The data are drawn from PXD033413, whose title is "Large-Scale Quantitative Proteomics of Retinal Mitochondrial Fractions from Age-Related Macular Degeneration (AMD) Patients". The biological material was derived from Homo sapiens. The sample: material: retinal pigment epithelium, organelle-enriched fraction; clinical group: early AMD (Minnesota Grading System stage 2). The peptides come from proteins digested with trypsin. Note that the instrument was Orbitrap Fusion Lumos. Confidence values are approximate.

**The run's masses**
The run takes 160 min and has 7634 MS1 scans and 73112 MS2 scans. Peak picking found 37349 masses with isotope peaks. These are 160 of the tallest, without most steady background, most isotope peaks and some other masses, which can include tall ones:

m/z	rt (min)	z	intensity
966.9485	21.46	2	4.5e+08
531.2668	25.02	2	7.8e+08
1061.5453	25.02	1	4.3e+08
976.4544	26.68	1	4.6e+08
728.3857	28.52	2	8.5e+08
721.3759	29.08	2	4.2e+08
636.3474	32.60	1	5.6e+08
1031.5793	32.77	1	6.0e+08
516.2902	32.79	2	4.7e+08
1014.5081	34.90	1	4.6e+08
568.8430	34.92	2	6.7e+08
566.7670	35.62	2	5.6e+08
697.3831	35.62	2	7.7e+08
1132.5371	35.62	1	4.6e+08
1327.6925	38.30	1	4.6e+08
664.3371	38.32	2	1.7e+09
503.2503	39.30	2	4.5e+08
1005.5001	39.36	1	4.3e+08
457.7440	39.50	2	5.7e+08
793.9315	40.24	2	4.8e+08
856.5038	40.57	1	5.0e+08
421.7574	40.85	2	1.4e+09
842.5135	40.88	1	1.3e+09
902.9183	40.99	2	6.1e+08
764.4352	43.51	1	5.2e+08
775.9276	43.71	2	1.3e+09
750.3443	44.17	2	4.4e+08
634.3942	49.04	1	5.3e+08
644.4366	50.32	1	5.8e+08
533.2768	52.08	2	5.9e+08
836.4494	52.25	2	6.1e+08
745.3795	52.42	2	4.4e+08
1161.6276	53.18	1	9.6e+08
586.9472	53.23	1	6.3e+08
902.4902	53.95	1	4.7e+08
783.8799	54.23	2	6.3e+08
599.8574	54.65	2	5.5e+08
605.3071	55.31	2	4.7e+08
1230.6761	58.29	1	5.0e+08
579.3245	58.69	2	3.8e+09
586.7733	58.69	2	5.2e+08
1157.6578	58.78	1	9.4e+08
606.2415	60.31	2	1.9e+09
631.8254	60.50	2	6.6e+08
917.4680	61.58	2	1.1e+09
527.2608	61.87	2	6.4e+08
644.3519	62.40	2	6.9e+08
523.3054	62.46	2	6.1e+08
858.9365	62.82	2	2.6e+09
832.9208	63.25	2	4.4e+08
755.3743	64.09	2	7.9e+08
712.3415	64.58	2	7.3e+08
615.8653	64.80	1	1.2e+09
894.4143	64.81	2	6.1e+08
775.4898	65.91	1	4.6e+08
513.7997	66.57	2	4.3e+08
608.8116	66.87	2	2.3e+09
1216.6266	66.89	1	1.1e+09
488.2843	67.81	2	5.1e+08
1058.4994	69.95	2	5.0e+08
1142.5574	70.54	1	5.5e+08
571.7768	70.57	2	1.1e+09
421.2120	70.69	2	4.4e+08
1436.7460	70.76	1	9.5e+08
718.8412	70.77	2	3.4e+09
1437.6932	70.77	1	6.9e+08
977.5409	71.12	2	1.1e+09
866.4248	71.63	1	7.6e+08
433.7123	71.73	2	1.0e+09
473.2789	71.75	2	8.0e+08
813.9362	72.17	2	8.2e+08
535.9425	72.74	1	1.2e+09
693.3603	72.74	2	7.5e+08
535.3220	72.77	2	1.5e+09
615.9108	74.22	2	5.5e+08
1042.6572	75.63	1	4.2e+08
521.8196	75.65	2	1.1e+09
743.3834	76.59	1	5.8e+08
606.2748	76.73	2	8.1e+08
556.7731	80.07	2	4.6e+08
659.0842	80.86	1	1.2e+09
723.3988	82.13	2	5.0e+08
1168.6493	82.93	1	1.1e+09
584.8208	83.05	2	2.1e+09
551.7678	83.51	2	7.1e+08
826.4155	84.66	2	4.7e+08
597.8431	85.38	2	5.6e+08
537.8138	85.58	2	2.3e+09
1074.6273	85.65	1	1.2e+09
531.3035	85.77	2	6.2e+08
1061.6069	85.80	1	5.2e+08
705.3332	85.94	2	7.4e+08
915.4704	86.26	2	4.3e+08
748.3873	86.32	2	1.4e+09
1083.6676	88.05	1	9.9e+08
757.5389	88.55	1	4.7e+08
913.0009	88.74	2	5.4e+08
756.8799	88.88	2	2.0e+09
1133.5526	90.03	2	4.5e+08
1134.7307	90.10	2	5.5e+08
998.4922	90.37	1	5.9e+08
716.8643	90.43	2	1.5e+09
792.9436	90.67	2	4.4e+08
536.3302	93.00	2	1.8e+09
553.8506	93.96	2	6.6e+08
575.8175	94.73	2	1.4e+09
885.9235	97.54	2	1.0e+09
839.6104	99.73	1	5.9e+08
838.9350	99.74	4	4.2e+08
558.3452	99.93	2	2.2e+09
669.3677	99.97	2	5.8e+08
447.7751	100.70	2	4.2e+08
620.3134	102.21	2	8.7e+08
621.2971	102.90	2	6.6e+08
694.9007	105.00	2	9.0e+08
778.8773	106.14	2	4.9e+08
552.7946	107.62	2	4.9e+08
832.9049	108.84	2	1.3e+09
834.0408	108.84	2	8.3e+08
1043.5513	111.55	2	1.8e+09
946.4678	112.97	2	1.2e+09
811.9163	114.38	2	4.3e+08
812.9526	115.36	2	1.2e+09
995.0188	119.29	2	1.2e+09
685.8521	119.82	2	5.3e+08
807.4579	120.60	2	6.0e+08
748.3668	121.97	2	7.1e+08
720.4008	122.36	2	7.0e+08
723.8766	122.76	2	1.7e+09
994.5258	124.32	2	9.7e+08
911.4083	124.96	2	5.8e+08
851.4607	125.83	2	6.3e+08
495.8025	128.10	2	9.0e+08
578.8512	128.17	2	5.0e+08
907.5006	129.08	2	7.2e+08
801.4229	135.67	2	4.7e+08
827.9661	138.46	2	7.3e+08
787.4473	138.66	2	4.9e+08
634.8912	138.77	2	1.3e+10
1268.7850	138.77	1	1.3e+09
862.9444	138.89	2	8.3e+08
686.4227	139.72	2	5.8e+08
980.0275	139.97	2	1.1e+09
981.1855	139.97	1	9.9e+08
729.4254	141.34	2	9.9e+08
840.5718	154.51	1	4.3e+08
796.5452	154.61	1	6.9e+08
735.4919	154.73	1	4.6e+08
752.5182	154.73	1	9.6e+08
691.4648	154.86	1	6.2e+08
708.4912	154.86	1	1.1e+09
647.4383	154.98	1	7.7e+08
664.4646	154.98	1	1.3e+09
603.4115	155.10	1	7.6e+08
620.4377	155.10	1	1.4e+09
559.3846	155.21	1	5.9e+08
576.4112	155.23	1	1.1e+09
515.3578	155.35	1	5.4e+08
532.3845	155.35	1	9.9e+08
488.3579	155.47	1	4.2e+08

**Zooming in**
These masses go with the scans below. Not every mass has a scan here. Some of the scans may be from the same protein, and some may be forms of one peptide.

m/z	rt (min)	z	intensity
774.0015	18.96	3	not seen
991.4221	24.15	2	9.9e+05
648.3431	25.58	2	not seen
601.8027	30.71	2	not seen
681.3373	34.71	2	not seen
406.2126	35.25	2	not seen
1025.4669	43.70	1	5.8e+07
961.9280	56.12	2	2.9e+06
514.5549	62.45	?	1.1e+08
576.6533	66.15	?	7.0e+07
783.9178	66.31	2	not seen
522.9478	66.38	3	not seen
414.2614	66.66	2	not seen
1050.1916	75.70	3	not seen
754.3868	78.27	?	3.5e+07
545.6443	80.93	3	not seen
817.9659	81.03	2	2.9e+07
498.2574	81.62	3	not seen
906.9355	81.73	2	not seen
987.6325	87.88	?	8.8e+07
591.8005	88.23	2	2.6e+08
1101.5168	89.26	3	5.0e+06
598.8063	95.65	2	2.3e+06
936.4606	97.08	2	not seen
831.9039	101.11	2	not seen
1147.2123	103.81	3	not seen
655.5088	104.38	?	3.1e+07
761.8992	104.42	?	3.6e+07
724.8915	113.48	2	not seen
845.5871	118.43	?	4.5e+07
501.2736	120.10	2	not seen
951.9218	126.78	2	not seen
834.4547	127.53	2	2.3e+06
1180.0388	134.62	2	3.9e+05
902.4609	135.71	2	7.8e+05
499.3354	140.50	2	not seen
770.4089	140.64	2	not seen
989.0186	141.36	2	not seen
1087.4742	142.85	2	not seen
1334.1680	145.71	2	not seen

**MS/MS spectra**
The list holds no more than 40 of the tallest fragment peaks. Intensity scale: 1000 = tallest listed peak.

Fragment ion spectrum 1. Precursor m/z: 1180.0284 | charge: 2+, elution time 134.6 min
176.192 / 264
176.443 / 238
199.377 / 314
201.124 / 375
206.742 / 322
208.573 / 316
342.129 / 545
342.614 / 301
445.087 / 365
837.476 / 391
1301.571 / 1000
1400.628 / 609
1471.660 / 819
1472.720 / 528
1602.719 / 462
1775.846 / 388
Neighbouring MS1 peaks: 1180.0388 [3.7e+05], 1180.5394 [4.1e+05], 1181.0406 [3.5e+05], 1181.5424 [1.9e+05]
Assigned peaks: 201.124 b2; 342.129 internal PED; 1301.571 y10; 1400.628 y11; 1471.660 y12; 1602.719 y13
Peptide call: SLGTPEDGMAVC[Carbamidomethyl]MFMQNTLTR
Posterior probability: 0.90
Source protein: Ethylmalonyl-CoA decarboxylase (ECHDC1, Q9NTX5)

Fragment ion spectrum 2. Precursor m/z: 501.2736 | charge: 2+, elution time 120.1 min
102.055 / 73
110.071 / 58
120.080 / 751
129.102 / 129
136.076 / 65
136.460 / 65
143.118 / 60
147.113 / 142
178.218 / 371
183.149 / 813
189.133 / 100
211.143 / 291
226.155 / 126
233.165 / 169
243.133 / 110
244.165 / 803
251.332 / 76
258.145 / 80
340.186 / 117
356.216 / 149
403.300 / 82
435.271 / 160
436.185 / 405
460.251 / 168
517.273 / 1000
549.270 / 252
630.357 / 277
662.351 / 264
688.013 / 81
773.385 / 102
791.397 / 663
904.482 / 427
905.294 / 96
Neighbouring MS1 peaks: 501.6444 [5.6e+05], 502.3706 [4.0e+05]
Assigned peaks: 102.055 Imm-E; 110.071 Imm-H; 129.102 y1-H2O; 147.113 y1; 183.149 a2; 211.143 b2; 226.155 y2-H2O; 244.165 y2; 340.186 b3; 662.351 y6; 773.385 y7-H2O; 791.397 y7
Peptide call: IPEHSPPPK
Posterior probability: 0.80
Next best: PIEHSPPPK - 0.10
Two adjacent residues could be the other way round.
Source protein: Collagen alpha-1(XXIV) chain (COL24A1, Q17RW2), if the peptide is right

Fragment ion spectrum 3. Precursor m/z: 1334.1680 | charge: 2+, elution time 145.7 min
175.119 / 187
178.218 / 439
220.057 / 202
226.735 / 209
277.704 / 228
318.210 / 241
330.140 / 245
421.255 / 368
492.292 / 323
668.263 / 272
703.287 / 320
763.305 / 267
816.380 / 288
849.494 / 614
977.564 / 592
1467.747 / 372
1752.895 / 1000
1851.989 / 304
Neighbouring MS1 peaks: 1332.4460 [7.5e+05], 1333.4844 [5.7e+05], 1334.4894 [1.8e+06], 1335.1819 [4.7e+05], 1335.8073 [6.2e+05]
Assigned peaks: 175.119 y1; 421.255 y3; 492.292 y4; 703.287 b7; 816.380 b8; 849.494 y7; 977.564 y8; 1467.747 y12; 1752.895 y15; 1851.989 y16
Peptide call: DSEASNVLVGEVDFLDQPFIAFVR
Posterior probability: 0.90
Source protein: Electrogenic sodium bicarbonate cotransporter 4 (SLC4A5, Q9BY07)

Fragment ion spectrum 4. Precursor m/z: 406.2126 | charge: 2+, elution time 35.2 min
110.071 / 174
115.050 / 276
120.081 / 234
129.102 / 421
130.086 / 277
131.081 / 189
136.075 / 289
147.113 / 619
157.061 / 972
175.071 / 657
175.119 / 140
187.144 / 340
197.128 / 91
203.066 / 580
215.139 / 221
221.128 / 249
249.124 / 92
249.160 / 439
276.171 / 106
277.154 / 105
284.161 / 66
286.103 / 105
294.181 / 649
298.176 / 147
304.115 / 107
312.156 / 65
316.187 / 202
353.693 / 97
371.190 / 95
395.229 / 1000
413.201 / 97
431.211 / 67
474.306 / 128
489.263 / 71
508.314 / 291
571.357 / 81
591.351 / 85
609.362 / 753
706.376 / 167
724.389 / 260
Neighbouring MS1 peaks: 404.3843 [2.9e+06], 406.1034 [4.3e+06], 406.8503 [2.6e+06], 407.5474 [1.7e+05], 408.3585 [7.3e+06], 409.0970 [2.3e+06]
Assigned peaks: 120.081 Imm-F; 129.102 y1-H2O; 130.086 y1-NH3; 147.113 y1; 175.071 a2; 187.144 internal TI-CO; 197.128 internal TI-H2O; 203.066 b2; 215.139 internal TI; 221.128 internal TF-CO; 249.124 internal TF; 276.171 y2-H2O; 277.154 y2-NH3; 286.103 b3-H2O; 294.181 y2; 298.176 internal TIT-H2O; 304.115 b3; 316.187 internal TIT; 353.693 y6-H2O++; 395.229 y3; 431.211 internal DTIT; 508.314 y4; 591.351 y5-H2O; 609.362 y5; 706.376 y6-H2O; 724.389 y6
Peptide call: SDTITFK
Posterior probability: 0.99
Source protein: Carnitine O-palmitoyltransferase 2, mitochondrial (CPT2, P23786)

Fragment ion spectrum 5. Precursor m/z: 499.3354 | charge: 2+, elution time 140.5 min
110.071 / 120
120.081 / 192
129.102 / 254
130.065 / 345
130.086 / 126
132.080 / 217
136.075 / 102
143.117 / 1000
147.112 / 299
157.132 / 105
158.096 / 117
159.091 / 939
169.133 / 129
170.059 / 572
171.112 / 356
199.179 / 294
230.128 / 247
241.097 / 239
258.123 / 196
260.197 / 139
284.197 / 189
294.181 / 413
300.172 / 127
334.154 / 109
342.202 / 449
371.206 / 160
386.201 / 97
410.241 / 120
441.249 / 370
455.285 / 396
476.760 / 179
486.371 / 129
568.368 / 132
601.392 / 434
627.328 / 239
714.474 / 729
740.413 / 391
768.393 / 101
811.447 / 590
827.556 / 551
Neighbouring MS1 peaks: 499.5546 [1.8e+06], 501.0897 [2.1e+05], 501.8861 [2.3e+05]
Assigned peaks: 129.102 y1-H2O; 130.086 y1-NH3; 143.117 a2; 147.112 y1; 171.112 b2; 260.197 y2; 284.197 b3; 342.202 internal LID; 455.285 internal LLID; 486.371 y4; 601.392 y5; 714.474 y6; 827.556 y7
Peptide call: GLLIDLLIK
Posterior probability: 0.99
Source protein: Rab proteins geranylgeranyltransferase component A 1 (CHM, P24386) (or a close relative)
Probably mixed in: WALWFFK (2+), giving 258.123 b2; 294.181 y2; 371.206 b3; 441.249 y3; 627.328 y4; 740.413 y5; 811.447 y6

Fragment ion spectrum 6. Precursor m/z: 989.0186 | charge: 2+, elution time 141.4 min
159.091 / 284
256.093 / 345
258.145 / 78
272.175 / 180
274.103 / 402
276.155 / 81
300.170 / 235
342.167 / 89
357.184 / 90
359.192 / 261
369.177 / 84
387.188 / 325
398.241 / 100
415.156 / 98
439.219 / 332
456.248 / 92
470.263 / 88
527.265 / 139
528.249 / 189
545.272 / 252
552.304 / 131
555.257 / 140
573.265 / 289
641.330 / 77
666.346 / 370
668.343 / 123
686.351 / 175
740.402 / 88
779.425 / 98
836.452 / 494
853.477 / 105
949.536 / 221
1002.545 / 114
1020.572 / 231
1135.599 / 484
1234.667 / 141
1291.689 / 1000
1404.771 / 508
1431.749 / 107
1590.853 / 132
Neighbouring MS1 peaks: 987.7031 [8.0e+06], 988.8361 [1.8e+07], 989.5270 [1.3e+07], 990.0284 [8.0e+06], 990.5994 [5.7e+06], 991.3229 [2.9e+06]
Assigned peaks: 159.091 Imm-W; 256.093 b3-H2O; 258.145 y2-H2O; 272.175 internal LW-CO; 274.103 b3; 276.155 y2; 300.170 internal LW; 359.192 a4; 369.177 b4-H2O; 387.188 b4; 398.241 internal LGLN; 439.219 y3; 545.272 a5; 552.304 y4; 555.257 b5-H2O; 573.265 b5; 666.346 y5; 668.343 b6-H2O; 686.351 b6; 779.425 y6; 836.452 y7; 949.536 y8; 1020.572 y9; 1135.599 y10; 1234.667 y11; 1291.689 y12; 1404.771 y13; 1590.853 y14
Peptide call: GTDLWLGVDALGLNIYEK
Posterior probability: 0.99
Source protein: Ezrin (EZR, P15311)

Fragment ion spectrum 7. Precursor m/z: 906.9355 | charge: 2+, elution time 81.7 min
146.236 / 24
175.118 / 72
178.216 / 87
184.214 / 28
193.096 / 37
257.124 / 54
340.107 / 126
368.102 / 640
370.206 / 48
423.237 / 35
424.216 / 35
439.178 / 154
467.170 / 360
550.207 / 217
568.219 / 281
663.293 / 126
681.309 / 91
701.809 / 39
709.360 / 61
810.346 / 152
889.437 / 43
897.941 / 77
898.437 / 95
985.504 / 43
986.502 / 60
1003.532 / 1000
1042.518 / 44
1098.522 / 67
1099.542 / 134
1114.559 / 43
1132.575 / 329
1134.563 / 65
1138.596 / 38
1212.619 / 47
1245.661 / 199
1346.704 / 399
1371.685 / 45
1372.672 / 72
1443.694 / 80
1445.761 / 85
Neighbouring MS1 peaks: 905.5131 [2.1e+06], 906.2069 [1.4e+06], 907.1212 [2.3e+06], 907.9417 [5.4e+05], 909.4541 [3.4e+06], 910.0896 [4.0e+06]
Assigned peaks: 175.118 y1; 340.107 a3; 368.102 b3; 423.237 y3; 439.178 a4; 467.170 b4; 550.207 b5-H2O; 568.219 b5; 663.293 b6-H2O; 681.309 b6; 810.346 b7; 897.941 prec-H2O++; 898.437 prec-H2O++ M+1; 986.502 y9-NH3; 1003.532 y9; 1114.559 y10-H2O; 1132.575 y10; 1245.661 y11; 1346.704 y12; 1445.761 y13
Peptide call: C[Pyro-carbamidomethyl]SHVTLEPGANQITFR
Posterior probability: 0.40
Source protein: Trafficking protein particle complex subunit 10 (TRAPPC10, P48553), if the peptide is right

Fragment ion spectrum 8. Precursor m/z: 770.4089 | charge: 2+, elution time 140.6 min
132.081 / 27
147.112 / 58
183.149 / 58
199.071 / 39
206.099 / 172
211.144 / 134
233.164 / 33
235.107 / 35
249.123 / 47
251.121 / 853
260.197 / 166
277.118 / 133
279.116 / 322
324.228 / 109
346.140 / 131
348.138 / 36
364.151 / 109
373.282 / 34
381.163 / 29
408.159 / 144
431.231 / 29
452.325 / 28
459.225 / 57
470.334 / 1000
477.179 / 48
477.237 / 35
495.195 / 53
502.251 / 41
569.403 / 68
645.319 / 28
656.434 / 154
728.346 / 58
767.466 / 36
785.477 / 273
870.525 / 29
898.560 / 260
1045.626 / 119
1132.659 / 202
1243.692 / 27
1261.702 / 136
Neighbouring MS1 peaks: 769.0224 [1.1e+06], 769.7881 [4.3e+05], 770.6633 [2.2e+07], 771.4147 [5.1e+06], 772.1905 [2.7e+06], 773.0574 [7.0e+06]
Assigned peaks: 147.112 y1; 183.149 internal PL-CO; 211.144 internal PL; 235.107 internal SF; 249.123 internal FE-CO; 251.121 a2; 260.197 y2; 277.118 internal FE; 279.116 b2; 324.228 internal PLL; 346.140 internal FES-H2O; 364.151 internal FES; 373.282 y3; 408.159 b3; 452.325 y4-H2O; 470.334 y4; 477.179 b4-H2O; 477.237 internal ESFI; 495.195 b4; 569.403 y5; 656.434 y6; 767.466 y7-H2O; 785.477 y7; 898.560 y8; 1045.626 y9; 1132.659 y10; 1243.692 y11-H2O; 1261.702 y11
Peptide call: MFESFIESVPLLK
Posterior probability: 0.99
Source protein: cAMP-dependent protein kinase type II-alpha regulatory subunit (PRKAR2A, P13861)

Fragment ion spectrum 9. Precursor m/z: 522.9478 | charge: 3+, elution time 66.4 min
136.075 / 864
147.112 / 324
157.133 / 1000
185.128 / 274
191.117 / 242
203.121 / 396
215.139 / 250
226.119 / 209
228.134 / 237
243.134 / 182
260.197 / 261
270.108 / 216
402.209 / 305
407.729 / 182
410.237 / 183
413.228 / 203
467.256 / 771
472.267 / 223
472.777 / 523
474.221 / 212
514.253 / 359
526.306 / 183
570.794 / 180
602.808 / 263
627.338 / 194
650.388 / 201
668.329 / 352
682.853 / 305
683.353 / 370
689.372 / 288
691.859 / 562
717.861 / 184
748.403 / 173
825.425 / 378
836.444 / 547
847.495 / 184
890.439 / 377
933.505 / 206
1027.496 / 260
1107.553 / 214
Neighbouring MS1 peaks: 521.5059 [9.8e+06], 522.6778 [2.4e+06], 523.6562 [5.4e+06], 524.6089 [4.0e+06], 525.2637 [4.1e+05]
Assigned peaks: 147.112 y1; 157.133 a2; 185.128 b2; 260.197 y2; 514.253 y8++; 570.794 y9++; 627.338 y10++; 682.853 y11-H2O++; 683.353 y11-H2O++ M+1; 691.859 y11++; 748.403 y12++; 890.439 y7; 1027.496 y8
Peptide call: ALELLHNC[Carbamidomethyl]VQELK
Posterior probability: 0.99
Source protein: Trafficking protein particle complex subunit 10 (TRAPPC10, P48553)

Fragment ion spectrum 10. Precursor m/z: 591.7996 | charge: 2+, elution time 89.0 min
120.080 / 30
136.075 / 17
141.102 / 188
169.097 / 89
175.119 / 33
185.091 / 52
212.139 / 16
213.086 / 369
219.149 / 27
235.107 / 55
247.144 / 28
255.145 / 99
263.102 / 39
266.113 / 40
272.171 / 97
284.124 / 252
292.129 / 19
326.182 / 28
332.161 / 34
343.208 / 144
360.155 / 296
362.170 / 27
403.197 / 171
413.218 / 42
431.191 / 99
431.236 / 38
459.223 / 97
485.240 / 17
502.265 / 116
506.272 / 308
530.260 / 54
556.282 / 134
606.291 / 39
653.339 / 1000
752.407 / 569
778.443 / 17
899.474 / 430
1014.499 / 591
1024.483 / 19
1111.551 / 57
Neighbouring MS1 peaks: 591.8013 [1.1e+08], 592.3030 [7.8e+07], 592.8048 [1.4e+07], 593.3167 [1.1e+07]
Assigned peaks: 120.080 Imm-F; 136.075 Imm-Y; 141.102 a2; 169.097 b2; 175.119 y1; 185.091 internal PD-CO; 213.086 internal PD; 219.149 internal FV-CO; 235.107 internal YA; 247.144 internal FV; 255.145 y2-NH3; 263.102 internal DF; 266.113 b3-H2O; 272.171 y2; 284.124 b3; 326.182 y3-NH3; 332.161 internal YAP; 343.208 y3; 360.155 internal PDF; 362.170 internal DFV; 403.197 a4; 431.191 b4; 459.223 internal PDFV; 502.265 a5; 506.272 y4; 530.260 b5; 556.282 y9++; 606.291 internal PDFVF; 653.339 y5; 752.407 y6; 899.474 y7; 1014.499 y8; 1111.551 y9
Peptide call: APDFVFYAPR
Posterior probability: 0.99
Source protein: Ezrin (EZR, P15311) (or a close relative)

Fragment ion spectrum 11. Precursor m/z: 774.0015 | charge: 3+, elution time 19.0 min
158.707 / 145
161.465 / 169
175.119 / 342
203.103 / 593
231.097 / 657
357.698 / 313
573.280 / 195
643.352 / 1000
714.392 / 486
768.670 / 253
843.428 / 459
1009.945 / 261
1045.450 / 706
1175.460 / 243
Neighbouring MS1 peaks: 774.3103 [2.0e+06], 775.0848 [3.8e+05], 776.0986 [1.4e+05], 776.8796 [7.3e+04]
Assigned peaks: 175.119 y1; 203.103 a2; 231.097 b2; 357.698 y6++; 643.352 y5; 714.392 y6; 843.428 y7; 1009.945 y18++; 1045.450 y19++
Peptide call: TEADEDRGQGDSSEEAPKQDR
Posterior probability: 0.90
Source protein: Sushi domain-containing protein 5 (SUSD5, O60279)

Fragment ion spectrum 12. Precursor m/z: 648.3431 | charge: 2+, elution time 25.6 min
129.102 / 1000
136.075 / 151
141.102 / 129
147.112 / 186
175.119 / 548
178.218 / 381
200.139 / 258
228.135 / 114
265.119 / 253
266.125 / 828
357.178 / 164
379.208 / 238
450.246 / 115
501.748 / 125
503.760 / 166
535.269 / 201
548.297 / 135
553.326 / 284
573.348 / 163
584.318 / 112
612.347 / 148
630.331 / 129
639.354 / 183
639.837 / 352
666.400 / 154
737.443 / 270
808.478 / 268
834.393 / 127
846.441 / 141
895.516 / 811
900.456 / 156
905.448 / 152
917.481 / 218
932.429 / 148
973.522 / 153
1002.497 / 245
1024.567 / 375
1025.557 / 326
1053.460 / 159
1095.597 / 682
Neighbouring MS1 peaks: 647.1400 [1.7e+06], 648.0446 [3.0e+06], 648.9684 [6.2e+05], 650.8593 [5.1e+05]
Assigned peaks: 175.119 y1; 266.125 b3; 379.208 b4; 450.246 b5; 573.348 y4; 584.318 y10++; 639.837 prec-NH3++; 846.441 y7; 900.456 y8-NH3; 917.481 y8
Peptide call: GAHLASADELRR
Posterior probability: 0.99
Source protein: Sushi domain-containing protein 5 (SUSD5, O60279)

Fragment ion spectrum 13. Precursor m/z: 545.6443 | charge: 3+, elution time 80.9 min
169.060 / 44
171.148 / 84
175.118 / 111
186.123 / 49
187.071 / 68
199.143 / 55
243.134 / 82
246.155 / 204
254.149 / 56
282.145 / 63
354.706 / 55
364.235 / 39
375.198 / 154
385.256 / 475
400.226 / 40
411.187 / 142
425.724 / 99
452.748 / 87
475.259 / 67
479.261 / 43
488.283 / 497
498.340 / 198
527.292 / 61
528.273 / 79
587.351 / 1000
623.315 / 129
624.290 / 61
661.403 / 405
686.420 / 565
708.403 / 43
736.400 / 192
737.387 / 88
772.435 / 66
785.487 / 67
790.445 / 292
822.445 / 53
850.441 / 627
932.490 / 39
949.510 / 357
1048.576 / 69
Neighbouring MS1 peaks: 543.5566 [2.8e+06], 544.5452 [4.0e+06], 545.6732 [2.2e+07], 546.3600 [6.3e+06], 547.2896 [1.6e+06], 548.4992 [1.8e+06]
Assigned peaks: 171.148 internal VV-CO; 175.118 y1; 199.143 internal VV; 243.134 internal LE; 246.155 y2; 364.235 b3; 375.198 y3; 425.724 b8++; 475.259 b9++; 479.261 b4; 488.283 y4; 587.351 y5; 623.315 b6; 686.420 y6; 708.403 a7; 736.400 b7; 785.487 y7; 822.445 a8; 850.441 b8; 932.490 b9-NH3; 949.510 b9; 1048.576 b10
Peptide call: LLHDSGLNVVVLEAR
Posterior probability: 0.99
Source protein: Amine oxidase [flavin-containing] B (MAOB, P27338)

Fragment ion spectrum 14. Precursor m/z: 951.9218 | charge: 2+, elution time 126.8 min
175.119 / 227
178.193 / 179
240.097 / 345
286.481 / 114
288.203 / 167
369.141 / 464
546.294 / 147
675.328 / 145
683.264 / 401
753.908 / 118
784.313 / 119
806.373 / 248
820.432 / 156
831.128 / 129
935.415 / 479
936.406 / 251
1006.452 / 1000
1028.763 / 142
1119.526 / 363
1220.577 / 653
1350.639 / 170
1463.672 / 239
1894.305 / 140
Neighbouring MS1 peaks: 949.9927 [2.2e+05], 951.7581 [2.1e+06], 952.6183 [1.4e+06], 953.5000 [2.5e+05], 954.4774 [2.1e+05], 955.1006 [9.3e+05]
Assigned peaks: 175.119 y1; 240.097 b2; 288.203 y2; 369.141 b3; 546.294 y4; 675.328 y5; 683.264 b6; 784.313 b7; 806.373 y6; 935.415 y7; 1006.452 y8; 1119.526 y9; 1220.577 y10; 1463.672 y12
Peptide call: [Gln->pyro-Glu]-QQEANETLAEMEEELR
Posterior probability: 0.99
Source protein: Vesicle transport through interaction with t-SNAREs homolog 1B (VTI1B, Q9UEU0)

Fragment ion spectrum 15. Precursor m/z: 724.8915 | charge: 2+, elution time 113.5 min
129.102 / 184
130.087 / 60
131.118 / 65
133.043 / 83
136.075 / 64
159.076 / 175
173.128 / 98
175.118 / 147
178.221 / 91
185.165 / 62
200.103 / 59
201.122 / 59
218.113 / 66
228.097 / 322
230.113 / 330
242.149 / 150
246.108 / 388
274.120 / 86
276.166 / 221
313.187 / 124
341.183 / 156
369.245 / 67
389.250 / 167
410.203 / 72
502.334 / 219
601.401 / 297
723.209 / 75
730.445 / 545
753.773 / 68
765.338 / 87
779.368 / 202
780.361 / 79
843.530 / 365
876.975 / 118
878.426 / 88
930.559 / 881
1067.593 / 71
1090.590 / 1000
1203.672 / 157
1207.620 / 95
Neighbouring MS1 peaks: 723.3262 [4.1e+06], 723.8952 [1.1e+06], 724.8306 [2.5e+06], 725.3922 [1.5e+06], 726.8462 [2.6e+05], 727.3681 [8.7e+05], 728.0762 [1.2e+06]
Assigned peaks: 133.043 Imm-C(cam); 159.076 b2; 173.128 internal SL-CO; 175.118 y1; 201.122 internal SL; 218.113 a3; 228.097 b3-H2O; 246.108 b3; 274.120 internal LC[Carbamidomethyl]; 276.166 y2; 341.183 b4-H2O; 389.250 y3; 502.334 y4; 601.401 y5; 730.445 y6; 843.530 y7; 930.559 y8; 1090.590 y9; 1203.672 y10
Peptide call: TGSLC[Carbamidomethyl]SLEVLITR
Posterior probability: 0.99
Source protein: Trafficking protein particle complex subunit 10 (TRAPPC10, P48553)

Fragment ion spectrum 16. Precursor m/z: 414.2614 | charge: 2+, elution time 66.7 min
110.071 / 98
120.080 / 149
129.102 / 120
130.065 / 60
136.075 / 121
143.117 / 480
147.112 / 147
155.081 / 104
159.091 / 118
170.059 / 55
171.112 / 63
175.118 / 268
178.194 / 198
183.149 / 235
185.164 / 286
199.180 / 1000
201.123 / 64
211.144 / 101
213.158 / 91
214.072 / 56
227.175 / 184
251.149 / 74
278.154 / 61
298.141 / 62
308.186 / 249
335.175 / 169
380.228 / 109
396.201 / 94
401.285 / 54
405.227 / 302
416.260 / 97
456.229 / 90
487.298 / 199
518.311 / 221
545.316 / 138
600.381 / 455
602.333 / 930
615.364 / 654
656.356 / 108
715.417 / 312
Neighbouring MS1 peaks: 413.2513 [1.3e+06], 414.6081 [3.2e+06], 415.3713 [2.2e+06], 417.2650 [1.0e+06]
Assigned peaks: 175.118 y1; 185.164 a2; 213.158 b2; 251.149 y4-NH3++; 308.186 y5++; 405.227 y3; 518.311 y4; 615.364 y5
Peptide call: VLPIMVR
Posterior probability: 0.95
Source protein: Ral GTPase-activating protein subunit alpha-1 (RALGAPA1, Q6GYQ0)

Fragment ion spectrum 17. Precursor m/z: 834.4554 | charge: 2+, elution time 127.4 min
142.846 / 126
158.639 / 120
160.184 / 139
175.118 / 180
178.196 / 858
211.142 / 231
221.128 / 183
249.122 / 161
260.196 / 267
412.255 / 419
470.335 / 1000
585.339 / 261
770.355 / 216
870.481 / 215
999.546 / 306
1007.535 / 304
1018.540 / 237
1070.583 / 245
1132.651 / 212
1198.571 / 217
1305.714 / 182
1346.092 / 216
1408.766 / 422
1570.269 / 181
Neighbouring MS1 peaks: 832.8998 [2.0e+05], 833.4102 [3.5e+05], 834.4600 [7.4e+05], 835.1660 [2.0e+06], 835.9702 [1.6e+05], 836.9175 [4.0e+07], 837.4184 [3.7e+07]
Against scan 8, the neutral mass is about 128.09 Da heavier. The peaks in common include scan 8's y2, y4 and y10.
Assigned peaks: 260.196 y2; 470.335 y4; 770.355 b6; 1132.651 y10; 1198.571 b10; 1408.766 y12
Peptide call: KMFESFIESVPLLK
Posterior probability: 0.90
Source protein: cAMP-dependent protein kinase type II-alpha regulatory subunit (PRKAR2A, P13861)

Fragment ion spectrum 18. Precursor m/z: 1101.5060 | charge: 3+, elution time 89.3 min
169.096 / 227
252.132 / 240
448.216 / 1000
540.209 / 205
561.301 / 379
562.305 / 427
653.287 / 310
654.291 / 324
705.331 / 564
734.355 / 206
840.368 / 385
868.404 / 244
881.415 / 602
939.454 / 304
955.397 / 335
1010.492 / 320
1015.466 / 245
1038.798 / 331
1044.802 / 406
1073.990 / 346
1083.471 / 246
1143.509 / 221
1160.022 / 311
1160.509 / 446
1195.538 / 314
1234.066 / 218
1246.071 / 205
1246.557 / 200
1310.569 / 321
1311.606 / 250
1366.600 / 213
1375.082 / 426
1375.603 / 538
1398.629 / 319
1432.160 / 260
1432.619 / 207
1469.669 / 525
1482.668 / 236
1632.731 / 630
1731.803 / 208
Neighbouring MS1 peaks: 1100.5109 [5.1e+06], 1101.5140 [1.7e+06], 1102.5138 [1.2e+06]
Assigned peaks: none
Peptide call: unassigned

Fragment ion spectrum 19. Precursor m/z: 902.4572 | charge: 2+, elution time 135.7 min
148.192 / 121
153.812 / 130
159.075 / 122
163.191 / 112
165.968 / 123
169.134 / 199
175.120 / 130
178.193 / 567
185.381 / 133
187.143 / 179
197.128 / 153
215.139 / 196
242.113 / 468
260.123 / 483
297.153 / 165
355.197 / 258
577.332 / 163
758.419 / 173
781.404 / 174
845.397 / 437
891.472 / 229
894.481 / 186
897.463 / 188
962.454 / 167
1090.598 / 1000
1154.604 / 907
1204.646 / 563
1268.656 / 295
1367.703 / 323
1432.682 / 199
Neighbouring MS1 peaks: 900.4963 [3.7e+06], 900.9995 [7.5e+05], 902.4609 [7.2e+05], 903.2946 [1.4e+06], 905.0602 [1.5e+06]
Assigned peaks: 159.075 b2; 169.134 internal PV-CO; 175.120 y1; 187.143 internal TI-CO; 197.128 internal PV; 215.139 internal TI; 242.113 b3-H2O; 260.123 b3; 355.197 b4-H2O; 781.404 y6-CH4SO; 845.397 y6; 894.481 y7-CH4SO; 1090.598 y9-CH4SO; 1154.604 y9; 1204.646 b11-NH3; 1268.656 y10; 1367.703 y11-CH4SO
Peptide call: SATIYNPVIYVFM[Oxidation]NR
Posterior probability: 0.90
Source protein: Medium-wave-sensitive opsin 2 (OPN1MW2, P0DN77) (or a close relative)

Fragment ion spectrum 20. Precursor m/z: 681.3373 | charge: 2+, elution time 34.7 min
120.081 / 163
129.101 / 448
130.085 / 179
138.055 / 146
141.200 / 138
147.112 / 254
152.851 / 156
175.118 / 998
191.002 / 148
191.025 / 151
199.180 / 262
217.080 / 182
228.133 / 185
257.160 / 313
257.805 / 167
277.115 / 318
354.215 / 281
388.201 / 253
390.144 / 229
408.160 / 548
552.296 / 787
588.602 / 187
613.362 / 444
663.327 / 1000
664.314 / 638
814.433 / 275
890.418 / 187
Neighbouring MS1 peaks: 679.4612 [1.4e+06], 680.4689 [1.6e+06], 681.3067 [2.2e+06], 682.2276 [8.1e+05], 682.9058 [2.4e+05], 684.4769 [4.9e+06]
Assigned peaks: 120.081 Imm-F; 175.118 y1; 257.160 b3; 388.201 b4; 663.327 b6
Peptide call: KAGMQFTM[Oxidation]LYR
Posterior probability: 0.70
Next best: KAGM[Oxidation]QFTMLYR - 0.20
The peaks do not settle the modification site.
Source protein: Isoform 12 of Sorbin and SH3 domain-containing protein 1 (SORBS1, Q9BX66-12)

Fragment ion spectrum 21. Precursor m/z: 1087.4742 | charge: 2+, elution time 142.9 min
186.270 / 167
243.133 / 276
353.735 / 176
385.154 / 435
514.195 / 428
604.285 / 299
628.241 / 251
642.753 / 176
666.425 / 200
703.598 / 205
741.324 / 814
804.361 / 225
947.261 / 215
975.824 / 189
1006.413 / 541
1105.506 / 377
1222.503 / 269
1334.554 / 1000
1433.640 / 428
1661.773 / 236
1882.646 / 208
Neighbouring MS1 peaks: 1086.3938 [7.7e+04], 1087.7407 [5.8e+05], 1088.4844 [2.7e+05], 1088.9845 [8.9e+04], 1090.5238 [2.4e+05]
Assigned peaks: 243.133 internal LE; 385.154 b4; 514.195 b5; 604.285 y4; 628.241 b6; 741.324 b7; 804.361 y6; 1006.413 y8; 1105.506 y9; 1334.554 y11; 1433.640 y12
Peptide call: C[Pyro-carbamidomethyl]GALENLVNDVSDEAWNER
Posterior probability: 0.70
Source protein: Leucine-rich repeat-containing protein 1 (LRRC1, Q9BTT6), if the peptide is right

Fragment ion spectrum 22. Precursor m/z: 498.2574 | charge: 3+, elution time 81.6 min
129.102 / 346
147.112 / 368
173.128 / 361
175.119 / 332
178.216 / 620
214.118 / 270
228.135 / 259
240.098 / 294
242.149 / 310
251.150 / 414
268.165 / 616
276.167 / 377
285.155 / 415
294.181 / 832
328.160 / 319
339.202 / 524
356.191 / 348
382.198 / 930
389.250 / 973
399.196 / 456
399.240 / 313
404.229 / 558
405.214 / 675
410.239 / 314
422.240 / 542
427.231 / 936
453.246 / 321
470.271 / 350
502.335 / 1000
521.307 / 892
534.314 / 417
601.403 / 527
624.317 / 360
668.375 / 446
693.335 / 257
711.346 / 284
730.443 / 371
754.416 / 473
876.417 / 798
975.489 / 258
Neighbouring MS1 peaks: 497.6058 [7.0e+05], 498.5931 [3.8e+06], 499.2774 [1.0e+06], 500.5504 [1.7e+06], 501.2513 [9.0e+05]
Assigned peaks: 129.102 y1-H2O; 147.112 y1; 294.181 y2; 404.229 y3-H2O; 405.214 y3-NH3; 422.240 y3; 521.307 y4; 624.317 b5; 668.375 y5; 693.335 b6-H2O; 711.346 b6
Peptide call: MIHLESNFVQFK
Posterior probability: 0.99
Source protein: Trafficking protein particle complex subunit 10 (TRAPPC10, P48553)
Probably mixed in: EQGIHSLEVLITR (3+), giving 175.119 y1; 276.167 y2; 389.250 y3; 502.335 y4; 601.403 y5; 730.443 y6

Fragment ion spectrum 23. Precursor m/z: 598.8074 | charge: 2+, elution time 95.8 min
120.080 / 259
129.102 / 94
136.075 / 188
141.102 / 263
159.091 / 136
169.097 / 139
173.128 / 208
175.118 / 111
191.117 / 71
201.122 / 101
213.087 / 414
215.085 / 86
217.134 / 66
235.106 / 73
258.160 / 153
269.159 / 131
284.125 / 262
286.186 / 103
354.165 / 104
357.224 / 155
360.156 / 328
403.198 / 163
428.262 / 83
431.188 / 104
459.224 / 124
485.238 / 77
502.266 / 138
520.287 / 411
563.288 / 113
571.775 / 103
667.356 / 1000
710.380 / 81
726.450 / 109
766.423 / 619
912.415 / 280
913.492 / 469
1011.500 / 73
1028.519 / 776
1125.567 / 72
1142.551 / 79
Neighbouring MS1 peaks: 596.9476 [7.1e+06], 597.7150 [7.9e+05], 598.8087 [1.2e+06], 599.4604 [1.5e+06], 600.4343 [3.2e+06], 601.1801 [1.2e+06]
Relative to scan 10, this peptide measures about 14.02 Da heavier. Shared peaks include that scan's b2, b3 and b4. Moved by the same mass: scan 10's y2 to 286.186, y3 to 357.224, y4 to 520.287, y5 to 667.356, y6 to 766.423.
Assigned peaks: 120.080 Imm-F; 136.075 Imm-Y; 141.102 a2; 169.097 b2; 213.087 internal PD; 235.106 internal YA; 269.159 y2-NH3; 284.125 b3; 286.186 y2; 357.224 y3; 360.156 internal PDF; 403.198 a4; 431.188 b4; 459.224 internal PDFV; 520.287 y4; 563.288 y9++; 667.356 y5; 766.423 y6; 913.492 y7; 1011.500 y8-NH3; 1028.519 y8; 1125.567 y9
Peptide call: APDFVFYAPR[Methyl]
Posterior probability: 0.65
Source protein: Ezrin (EZR, P15311) (or a close relative), if the peptide is right

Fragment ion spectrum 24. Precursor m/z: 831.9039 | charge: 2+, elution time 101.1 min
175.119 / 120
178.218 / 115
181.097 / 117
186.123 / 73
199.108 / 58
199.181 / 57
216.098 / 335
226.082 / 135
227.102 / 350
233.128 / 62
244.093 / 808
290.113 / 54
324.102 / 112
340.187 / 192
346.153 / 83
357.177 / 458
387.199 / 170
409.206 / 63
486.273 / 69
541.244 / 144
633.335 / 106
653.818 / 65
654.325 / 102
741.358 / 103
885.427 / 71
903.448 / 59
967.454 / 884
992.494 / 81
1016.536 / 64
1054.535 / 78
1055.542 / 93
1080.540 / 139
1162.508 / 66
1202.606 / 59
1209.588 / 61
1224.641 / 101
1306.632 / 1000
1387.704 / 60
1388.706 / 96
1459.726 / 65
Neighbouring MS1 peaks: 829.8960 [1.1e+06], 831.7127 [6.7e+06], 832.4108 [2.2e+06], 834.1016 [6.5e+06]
Assigned peaks: 199.108 internal PE-CO; 216.098 a2; 226.082 b2-H2O; 227.102 internal PE; 244.093 b2; 290.113 y2-NH3; 340.187 internal EIP; 357.177 b3; 541.244 y4; 653.818 y11++; 654.325 y5; 741.358 y6; 967.454 y8; 1080.540 y9; 1209.588 b11; 1306.632 y11
Peptide call: NEIPEIPESISFC[Carbamidomethyl]K
Posterior probability: 0.99
Source protein: Leucine-rich repeat-containing protein 1 (LRRC1, Q9BTT6)

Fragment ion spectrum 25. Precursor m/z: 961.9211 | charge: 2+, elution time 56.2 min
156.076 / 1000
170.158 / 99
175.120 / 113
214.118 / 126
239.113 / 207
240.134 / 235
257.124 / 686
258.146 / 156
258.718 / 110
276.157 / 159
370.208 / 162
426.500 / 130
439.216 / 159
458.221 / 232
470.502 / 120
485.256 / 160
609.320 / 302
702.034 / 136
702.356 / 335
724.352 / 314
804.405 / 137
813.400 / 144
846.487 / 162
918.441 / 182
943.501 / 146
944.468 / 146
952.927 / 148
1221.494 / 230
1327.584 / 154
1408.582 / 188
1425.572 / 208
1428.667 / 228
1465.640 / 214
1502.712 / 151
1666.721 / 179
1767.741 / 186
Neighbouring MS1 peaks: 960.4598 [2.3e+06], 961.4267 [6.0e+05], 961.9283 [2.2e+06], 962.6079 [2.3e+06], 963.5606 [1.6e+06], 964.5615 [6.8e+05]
Assigned peaks: 156.076 y1; 239.113 y2-H2O; 240.134 b2-H2O; 257.124 y2; 258.146 b2; 370.208 y3; 458.221 b4; 702.356 y6; 813.400 y7-NH3; 943.501 y8; 952.927 prec-H2O++; 1221.494 b10; 1425.572 b12; 1465.640 y12; 1666.721 b14; 1767.741 b15
Peptide call: KEAESC[Carbamidomethyl]DC[Carbamidomethyl]LQGFQLTH
Posterior probability: 0.99
Source protein: Tubulin beta-4B chain (TUBB4B, P68371) (or a close relative)

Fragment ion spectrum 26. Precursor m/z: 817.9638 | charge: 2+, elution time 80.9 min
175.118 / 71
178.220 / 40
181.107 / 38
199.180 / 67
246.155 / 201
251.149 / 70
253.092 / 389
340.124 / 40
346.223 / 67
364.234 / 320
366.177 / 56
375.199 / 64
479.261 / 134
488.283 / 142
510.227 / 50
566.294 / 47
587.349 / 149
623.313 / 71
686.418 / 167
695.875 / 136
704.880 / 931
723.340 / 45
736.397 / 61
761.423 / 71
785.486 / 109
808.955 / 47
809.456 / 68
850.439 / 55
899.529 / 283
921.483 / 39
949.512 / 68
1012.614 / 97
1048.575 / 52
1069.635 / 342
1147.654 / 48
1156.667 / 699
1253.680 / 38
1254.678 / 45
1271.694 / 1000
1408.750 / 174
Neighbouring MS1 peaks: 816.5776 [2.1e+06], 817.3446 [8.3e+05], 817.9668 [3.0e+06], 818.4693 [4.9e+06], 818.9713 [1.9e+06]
Same neutral mass as scan 13, at another charge and at about the same time. The peaks in common include that scan's b10, y1, y2, y3, y4, y5, y6 and y7.
Assigned peaks: 175.118 y1; 199.180 a2; 246.155 y2; 251.149 internal LH; 253.092 internal HD; 340.124 internal HDS; 346.223 b3-H2O; 364.234 b3; 366.177 internal LHD; 375.199 y3; 479.261 b4; 488.283 y4; 566.294 b5; 587.349 y5; 623.313 b6; 686.418 y6; 695.875 y13-H2O++; 704.880 y13++; 736.397 b7; 761.423 y14++; 785.486 y7; 808.955 prec-H2O++; 809.456 prec-NH3++; 850.439 b8; 899.529 y8; 949.512 b9; 1012.614 y9; 1048.575 b10; 1069.635 y10; 1147.654 b11; 1156.667 y11; 1253.680 y12-H2O; 1254.678 y12-H2O M+1; 1271.694 y12; 1408.750 y13
Peptide call: LLHDSGLNVVVLEAR
Posterior probability: 0.99
Source protein: Amine oxidase [flavin-containing] B (MAOB, P27338)

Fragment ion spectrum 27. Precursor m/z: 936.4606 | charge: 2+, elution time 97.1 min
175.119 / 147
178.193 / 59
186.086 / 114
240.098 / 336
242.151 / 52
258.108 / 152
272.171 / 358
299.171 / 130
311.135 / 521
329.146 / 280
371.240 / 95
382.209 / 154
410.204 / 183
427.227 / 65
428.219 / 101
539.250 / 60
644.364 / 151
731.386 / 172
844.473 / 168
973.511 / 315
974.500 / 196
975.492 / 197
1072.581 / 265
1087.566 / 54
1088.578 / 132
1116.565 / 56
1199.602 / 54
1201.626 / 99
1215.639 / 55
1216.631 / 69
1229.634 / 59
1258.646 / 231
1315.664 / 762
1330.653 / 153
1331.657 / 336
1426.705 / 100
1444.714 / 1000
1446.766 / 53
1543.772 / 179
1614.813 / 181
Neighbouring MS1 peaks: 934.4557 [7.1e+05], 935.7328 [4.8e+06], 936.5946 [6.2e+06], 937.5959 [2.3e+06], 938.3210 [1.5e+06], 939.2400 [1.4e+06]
Assigned peaks: 175.119 y1; 240.098 b2-H2O; 258.108 b2; 272.171 y2; 311.135 b3-H2O; 329.146 b3; 371.240 y3; 410.204 b4-H2O; 428.219 b4; 539.250 b5-H2O; 731.386 y6; 844.473 y7; 973.511 y8; 1072.581 y9; 1201.626 y10; 1258.646 y11; 1315.664 y12; 1426.705 y13-H2O; 1444.714 y13; 1543.772 y14; 1614.813 y15
Peptide call: EQAVEGGEVELSC[Carbamidomethyl]LVPR
Posterior probability: 0.99
Source protein: Cell adhesion molecule 4 (CADM4, Q8NFZ8)
Probably mixed in: ANLQIDQINTDLNLER (2+), giving 186.086 b2; 299.171 b3; 427.227 b4; 1087.566 y9; 1215.639 y10; 1330.653 y11

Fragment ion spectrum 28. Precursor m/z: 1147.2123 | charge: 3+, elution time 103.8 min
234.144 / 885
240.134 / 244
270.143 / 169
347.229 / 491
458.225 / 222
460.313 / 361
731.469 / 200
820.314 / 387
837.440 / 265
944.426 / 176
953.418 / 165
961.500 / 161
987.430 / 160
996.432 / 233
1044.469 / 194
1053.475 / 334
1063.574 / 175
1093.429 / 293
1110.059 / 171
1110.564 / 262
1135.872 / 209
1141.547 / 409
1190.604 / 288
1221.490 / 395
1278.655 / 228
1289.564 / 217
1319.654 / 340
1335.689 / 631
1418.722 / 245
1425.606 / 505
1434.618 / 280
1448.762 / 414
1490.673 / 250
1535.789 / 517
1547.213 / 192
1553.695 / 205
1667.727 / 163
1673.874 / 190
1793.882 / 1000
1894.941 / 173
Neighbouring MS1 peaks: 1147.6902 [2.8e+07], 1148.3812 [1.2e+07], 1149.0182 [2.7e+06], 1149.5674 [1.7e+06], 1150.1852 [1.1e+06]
Assigned peaks: 234.144 y2; 240.134 b2-H2O; 347.229 y3; 458.225 b4; 460.313 y4; 731.469 y7; 820.314 b7; 987.430 b17-H2O++; 996.432 b17++; 1044.469 b18-NH3++; 1063.574 y11; 1093.429 b9; 1110.059 y23++; 1110.564 y23++ M+1; 1141.547 prec-NH3+++; 1221.490 b10; 1278.655 y14; 1289.564 b25++; 1335.689 y15; 1425.606 b12; 1448.762 y16; 1490.673 b29++; 1535.789 y17; 1547.213 b30++
Peptide call: KEAESC[Carbamidomethyl]DC[Carbamidomethyl]LQGFQLTHSLGGGTGSGMGTLLISK
Posterior probability: 0.60
Next best: KEAESC[Carbamidomethyl]DC[Carbamidomethyl]LQGFQLTHSLGGGTGSGMGTLLLSK - 0.25
These differ only by I and L, which have the same mass.
Source protein: Tubulin beta-4B chain (TUBB4B, P68371) (or a close relative)

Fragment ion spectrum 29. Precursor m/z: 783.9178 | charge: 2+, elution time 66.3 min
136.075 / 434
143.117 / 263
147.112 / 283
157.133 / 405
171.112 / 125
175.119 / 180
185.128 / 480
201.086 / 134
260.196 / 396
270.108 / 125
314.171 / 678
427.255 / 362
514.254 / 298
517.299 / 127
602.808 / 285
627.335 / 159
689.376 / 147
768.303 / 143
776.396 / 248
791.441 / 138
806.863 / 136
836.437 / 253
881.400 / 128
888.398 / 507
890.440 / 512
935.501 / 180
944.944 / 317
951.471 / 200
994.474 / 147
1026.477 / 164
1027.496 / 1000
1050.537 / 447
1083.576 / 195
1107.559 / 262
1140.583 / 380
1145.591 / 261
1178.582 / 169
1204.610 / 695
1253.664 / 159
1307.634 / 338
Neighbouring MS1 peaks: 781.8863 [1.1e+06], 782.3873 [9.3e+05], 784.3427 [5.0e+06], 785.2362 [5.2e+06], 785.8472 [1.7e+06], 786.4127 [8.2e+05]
Same neutral mass as scan 9, at another charge and at about the same time. The peaks in common include scan 9's b2, y1, y2, y7, y8, y8++ and y10++.
Assigned peaks: 147.112 y1; 157.133 a2; 185.128 b2; 260.196 y2; 314.171 b3; 427.255 b4; 514.254 y8++; 517.299 y4; 627.335 y10++; 776.396 y6; 791.441 b7; 890.440 y7; 951.471 b8; 1027.496 y8; 1050.537 b9; 1140.583 y9; 1178.582 b10; 1253.664 y10; 1307.634 b11
Peptide call: ALELLHNC[Carbamidomethyl]VQELK
Posterior probability: 0.99
Source protein: Trafficking protein particle complex subunit 10 (TRAPPC10, P48553)

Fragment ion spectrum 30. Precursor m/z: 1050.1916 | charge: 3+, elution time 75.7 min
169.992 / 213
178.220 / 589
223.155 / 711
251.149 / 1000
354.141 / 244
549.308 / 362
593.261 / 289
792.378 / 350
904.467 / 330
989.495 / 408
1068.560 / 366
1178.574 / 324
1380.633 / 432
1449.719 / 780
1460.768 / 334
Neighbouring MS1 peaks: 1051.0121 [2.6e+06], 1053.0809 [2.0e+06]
Assigned peaks: 223.155 a2; 251.149 b2; 549.308 b5; 904.467 y7; 1068.560 b9; 1178.574 y9; 1380.633 y11; 1449.719 y25++
Peptide call: HLGQIENYLQTSSLLASDHHLTEEERK
Posterior probability: 0.60
Source protein: Trafficking protein particle complex subunit 10 (TRAPPC10, P48553), if the peptide is right

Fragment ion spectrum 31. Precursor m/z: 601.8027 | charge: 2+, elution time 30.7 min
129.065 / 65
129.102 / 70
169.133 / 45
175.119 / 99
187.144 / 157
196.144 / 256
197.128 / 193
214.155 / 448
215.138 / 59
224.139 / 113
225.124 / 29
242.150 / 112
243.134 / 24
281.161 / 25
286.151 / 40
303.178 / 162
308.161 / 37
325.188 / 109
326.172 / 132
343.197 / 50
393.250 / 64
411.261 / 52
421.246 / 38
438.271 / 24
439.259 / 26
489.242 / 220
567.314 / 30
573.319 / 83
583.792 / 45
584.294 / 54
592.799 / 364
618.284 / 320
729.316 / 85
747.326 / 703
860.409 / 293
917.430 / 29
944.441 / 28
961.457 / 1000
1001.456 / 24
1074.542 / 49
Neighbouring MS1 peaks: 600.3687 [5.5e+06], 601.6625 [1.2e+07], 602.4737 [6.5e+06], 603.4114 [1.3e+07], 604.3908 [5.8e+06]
Assigned peaks: 175.119 y1; 187.144 internal IT-CO; 197.128 internal IT-H2O; 214.155 a2; 215.138 internal IT; 224.139 b2-H2O; 225.124 b2-NH3; 242.150 b2; 243.134 internal IE; 286.151 y2-NH3; 303.178 y2; 325.188 b3-H2O; 326.172 b3-NH3; 343.197 b3; 438.271 b4-H2O; 439.259 b4-NH3; 489.242 y4; 567.314 b5-H2O; 592.799 prec-H2O++; 618.284 y5; 729.316 y6-H2O; 747.326 y6; 860.409 y7; 961.457 y8; 1074.542 y9
Peptide call: QITIEEGEQR
Posterior probability: 0.99
Source protein: Ras-related protein Rab-6B (RAB6B, Q9NRW1)

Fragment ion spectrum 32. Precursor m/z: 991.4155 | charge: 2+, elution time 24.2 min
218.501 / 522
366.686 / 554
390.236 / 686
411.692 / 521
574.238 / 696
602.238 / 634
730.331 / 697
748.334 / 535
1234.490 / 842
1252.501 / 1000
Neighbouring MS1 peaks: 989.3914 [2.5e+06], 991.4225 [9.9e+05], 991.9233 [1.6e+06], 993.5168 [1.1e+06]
Assigned peaks: 390.236 y3; 602.238 b5; 730.331 b6; 1234.490 b10; 1252.501 y10
Peptide call: MADFHKEEMDDQDKDK
Posterior probability: 0.90
Source protein: Thyroid hormone receptor-associated protein 3 (THRAP3, Q9Y2W1)

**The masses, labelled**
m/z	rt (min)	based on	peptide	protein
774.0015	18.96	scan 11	TEADEDRGQGDSSEEAPKQDR	SUSD5
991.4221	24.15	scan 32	MADFHKEEMDDQDKDK	THRAP3
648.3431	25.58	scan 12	GAHLASADELRR	SUSD5
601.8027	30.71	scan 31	QITIEEGEQR	RAB6B
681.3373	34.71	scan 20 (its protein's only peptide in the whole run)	KAGMQFTM[Oxidation]LYR (site uncertain)	SORBS1 (rests on one peptide)
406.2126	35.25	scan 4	SDTITFK	CPT2
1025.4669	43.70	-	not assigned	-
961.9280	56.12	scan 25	KEAESC[Carbamidomethyl]DC[Carbamidomethyl]LQGFQLTH	TUBB4B (or a close relative)
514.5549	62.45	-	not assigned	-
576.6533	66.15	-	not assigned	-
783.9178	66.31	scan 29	ALELLHNC[Carbamidomethyl]VQELK	TRAPPC10
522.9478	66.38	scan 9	ALELLHNC[Carbamidomethyl]VQELK	TRAPPC10
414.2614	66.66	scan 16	VLPIMVR	RALGAPA1
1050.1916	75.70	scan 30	HLGQIENYLQTSSLLASDHHLTEEERK (uncertain)	TRAPPC10, if the peptide is right
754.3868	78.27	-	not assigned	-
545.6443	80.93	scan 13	LLHDSGLNVVVLEAR	MAOB
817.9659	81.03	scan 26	LLHDSGLNVVVLEAR	MAOB
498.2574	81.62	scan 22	MIHLESNFVQFK	TRAPPC10
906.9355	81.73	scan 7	C[Pyro-carbamidomethyl]SHVTLEPGANQITFR (only a guess)	TRAPPC10, if the peptide is right
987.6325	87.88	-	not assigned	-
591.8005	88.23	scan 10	APDFVFYAPR	EZR (or a close relative)
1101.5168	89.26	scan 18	not assigned	-
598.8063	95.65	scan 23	APDFVFYAPR[Methyl] (uncertain)	EZR (or a close relative), if the peptide is right
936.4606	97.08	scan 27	EQAVEGGEVELSC[Carbamidomethyl]LVPR	CADM4
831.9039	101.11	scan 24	NEIPEIPESISFC[Carbamidomethyl]K	LRRC1
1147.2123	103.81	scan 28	KEAESC[Carbamidomethyl]DC[Carbamidomethyl]LQGFQLTHSLGGGTGSGMGTLLISK (I or L uncertain)	TUBB4B (or a close relative)
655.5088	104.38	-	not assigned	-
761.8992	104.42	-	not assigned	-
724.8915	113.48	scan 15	TGSLC[Carbamidomethyl]SLEVLITR	TRAPPC10
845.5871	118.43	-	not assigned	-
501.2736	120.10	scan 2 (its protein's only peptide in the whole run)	IPEHSPPPK (uncertain)	COL24A1, if the peptide is right (rests on one peptide)
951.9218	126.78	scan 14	[Gln->pyro-Glu]-QQEANETLAEMEEELR	VTI1B
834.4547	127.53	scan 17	KMFESFIESVPLLK	PRKAR2A
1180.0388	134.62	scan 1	SLGTPEDGMAVC[Carbamidomethyl]MFMQNTLTR	ECHDC1
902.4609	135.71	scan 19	SATIYNPVIYVFM[Oxidation]NR	OPN1MW2 (or a close relative)
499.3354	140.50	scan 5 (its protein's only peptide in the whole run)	GLLIDLLIK	CHM (or a close relative) (rests on one peptide)
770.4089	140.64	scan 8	MFESFIESVPLLK	PRKAR2A
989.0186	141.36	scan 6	GTDLWLGVDALGLNIYEK	EZR
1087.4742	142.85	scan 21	C[Pyro-carbamidomethyl]GALENLVNDVSDEAWNER (uncertain)	LRRC1, if the peptide is right
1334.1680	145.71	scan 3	DSEASNVLVGEVDFLDQPFIAFVR	SLC4A5

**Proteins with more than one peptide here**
- Scans 6 and 10: 2 peptides of Ezrin (EZR, P15311). These scans cover residues 213-230 and 264-273 of its 586 residues. 1 of the peptides could also come from a close relative. Scan 23 may belong here too.
- Scans 8 and 17: 2 peptides of cAMP-dependent protein kinase type II-alpha regulatory subunit (PRKAR2A, P13861). These scans cover residues 250-263 of its 404 residues.
- Scans 9, 15, 22 and 29: 3 peptides of Trafficking protein particle complex subunit 10 (TRAPPC10, P48553). These scans cover residues 58-69, 331-343 and 1076-1088 of its 1259 residues. Scans 7 and 30 may belong here too.
- Scans 11 and 12: 2 peptides of Sushi domain-containing protein 5 (SUSD5, O60279). These scans cover residues 65-76 and 229-249 of its 629 residues.
- Scans 25 and 28: 2 peptides of Tubulin beta-4B chain (TUBB4B, P68371). These scans cover residues 122-154 of its 445 residues. Each could also come from a close relative.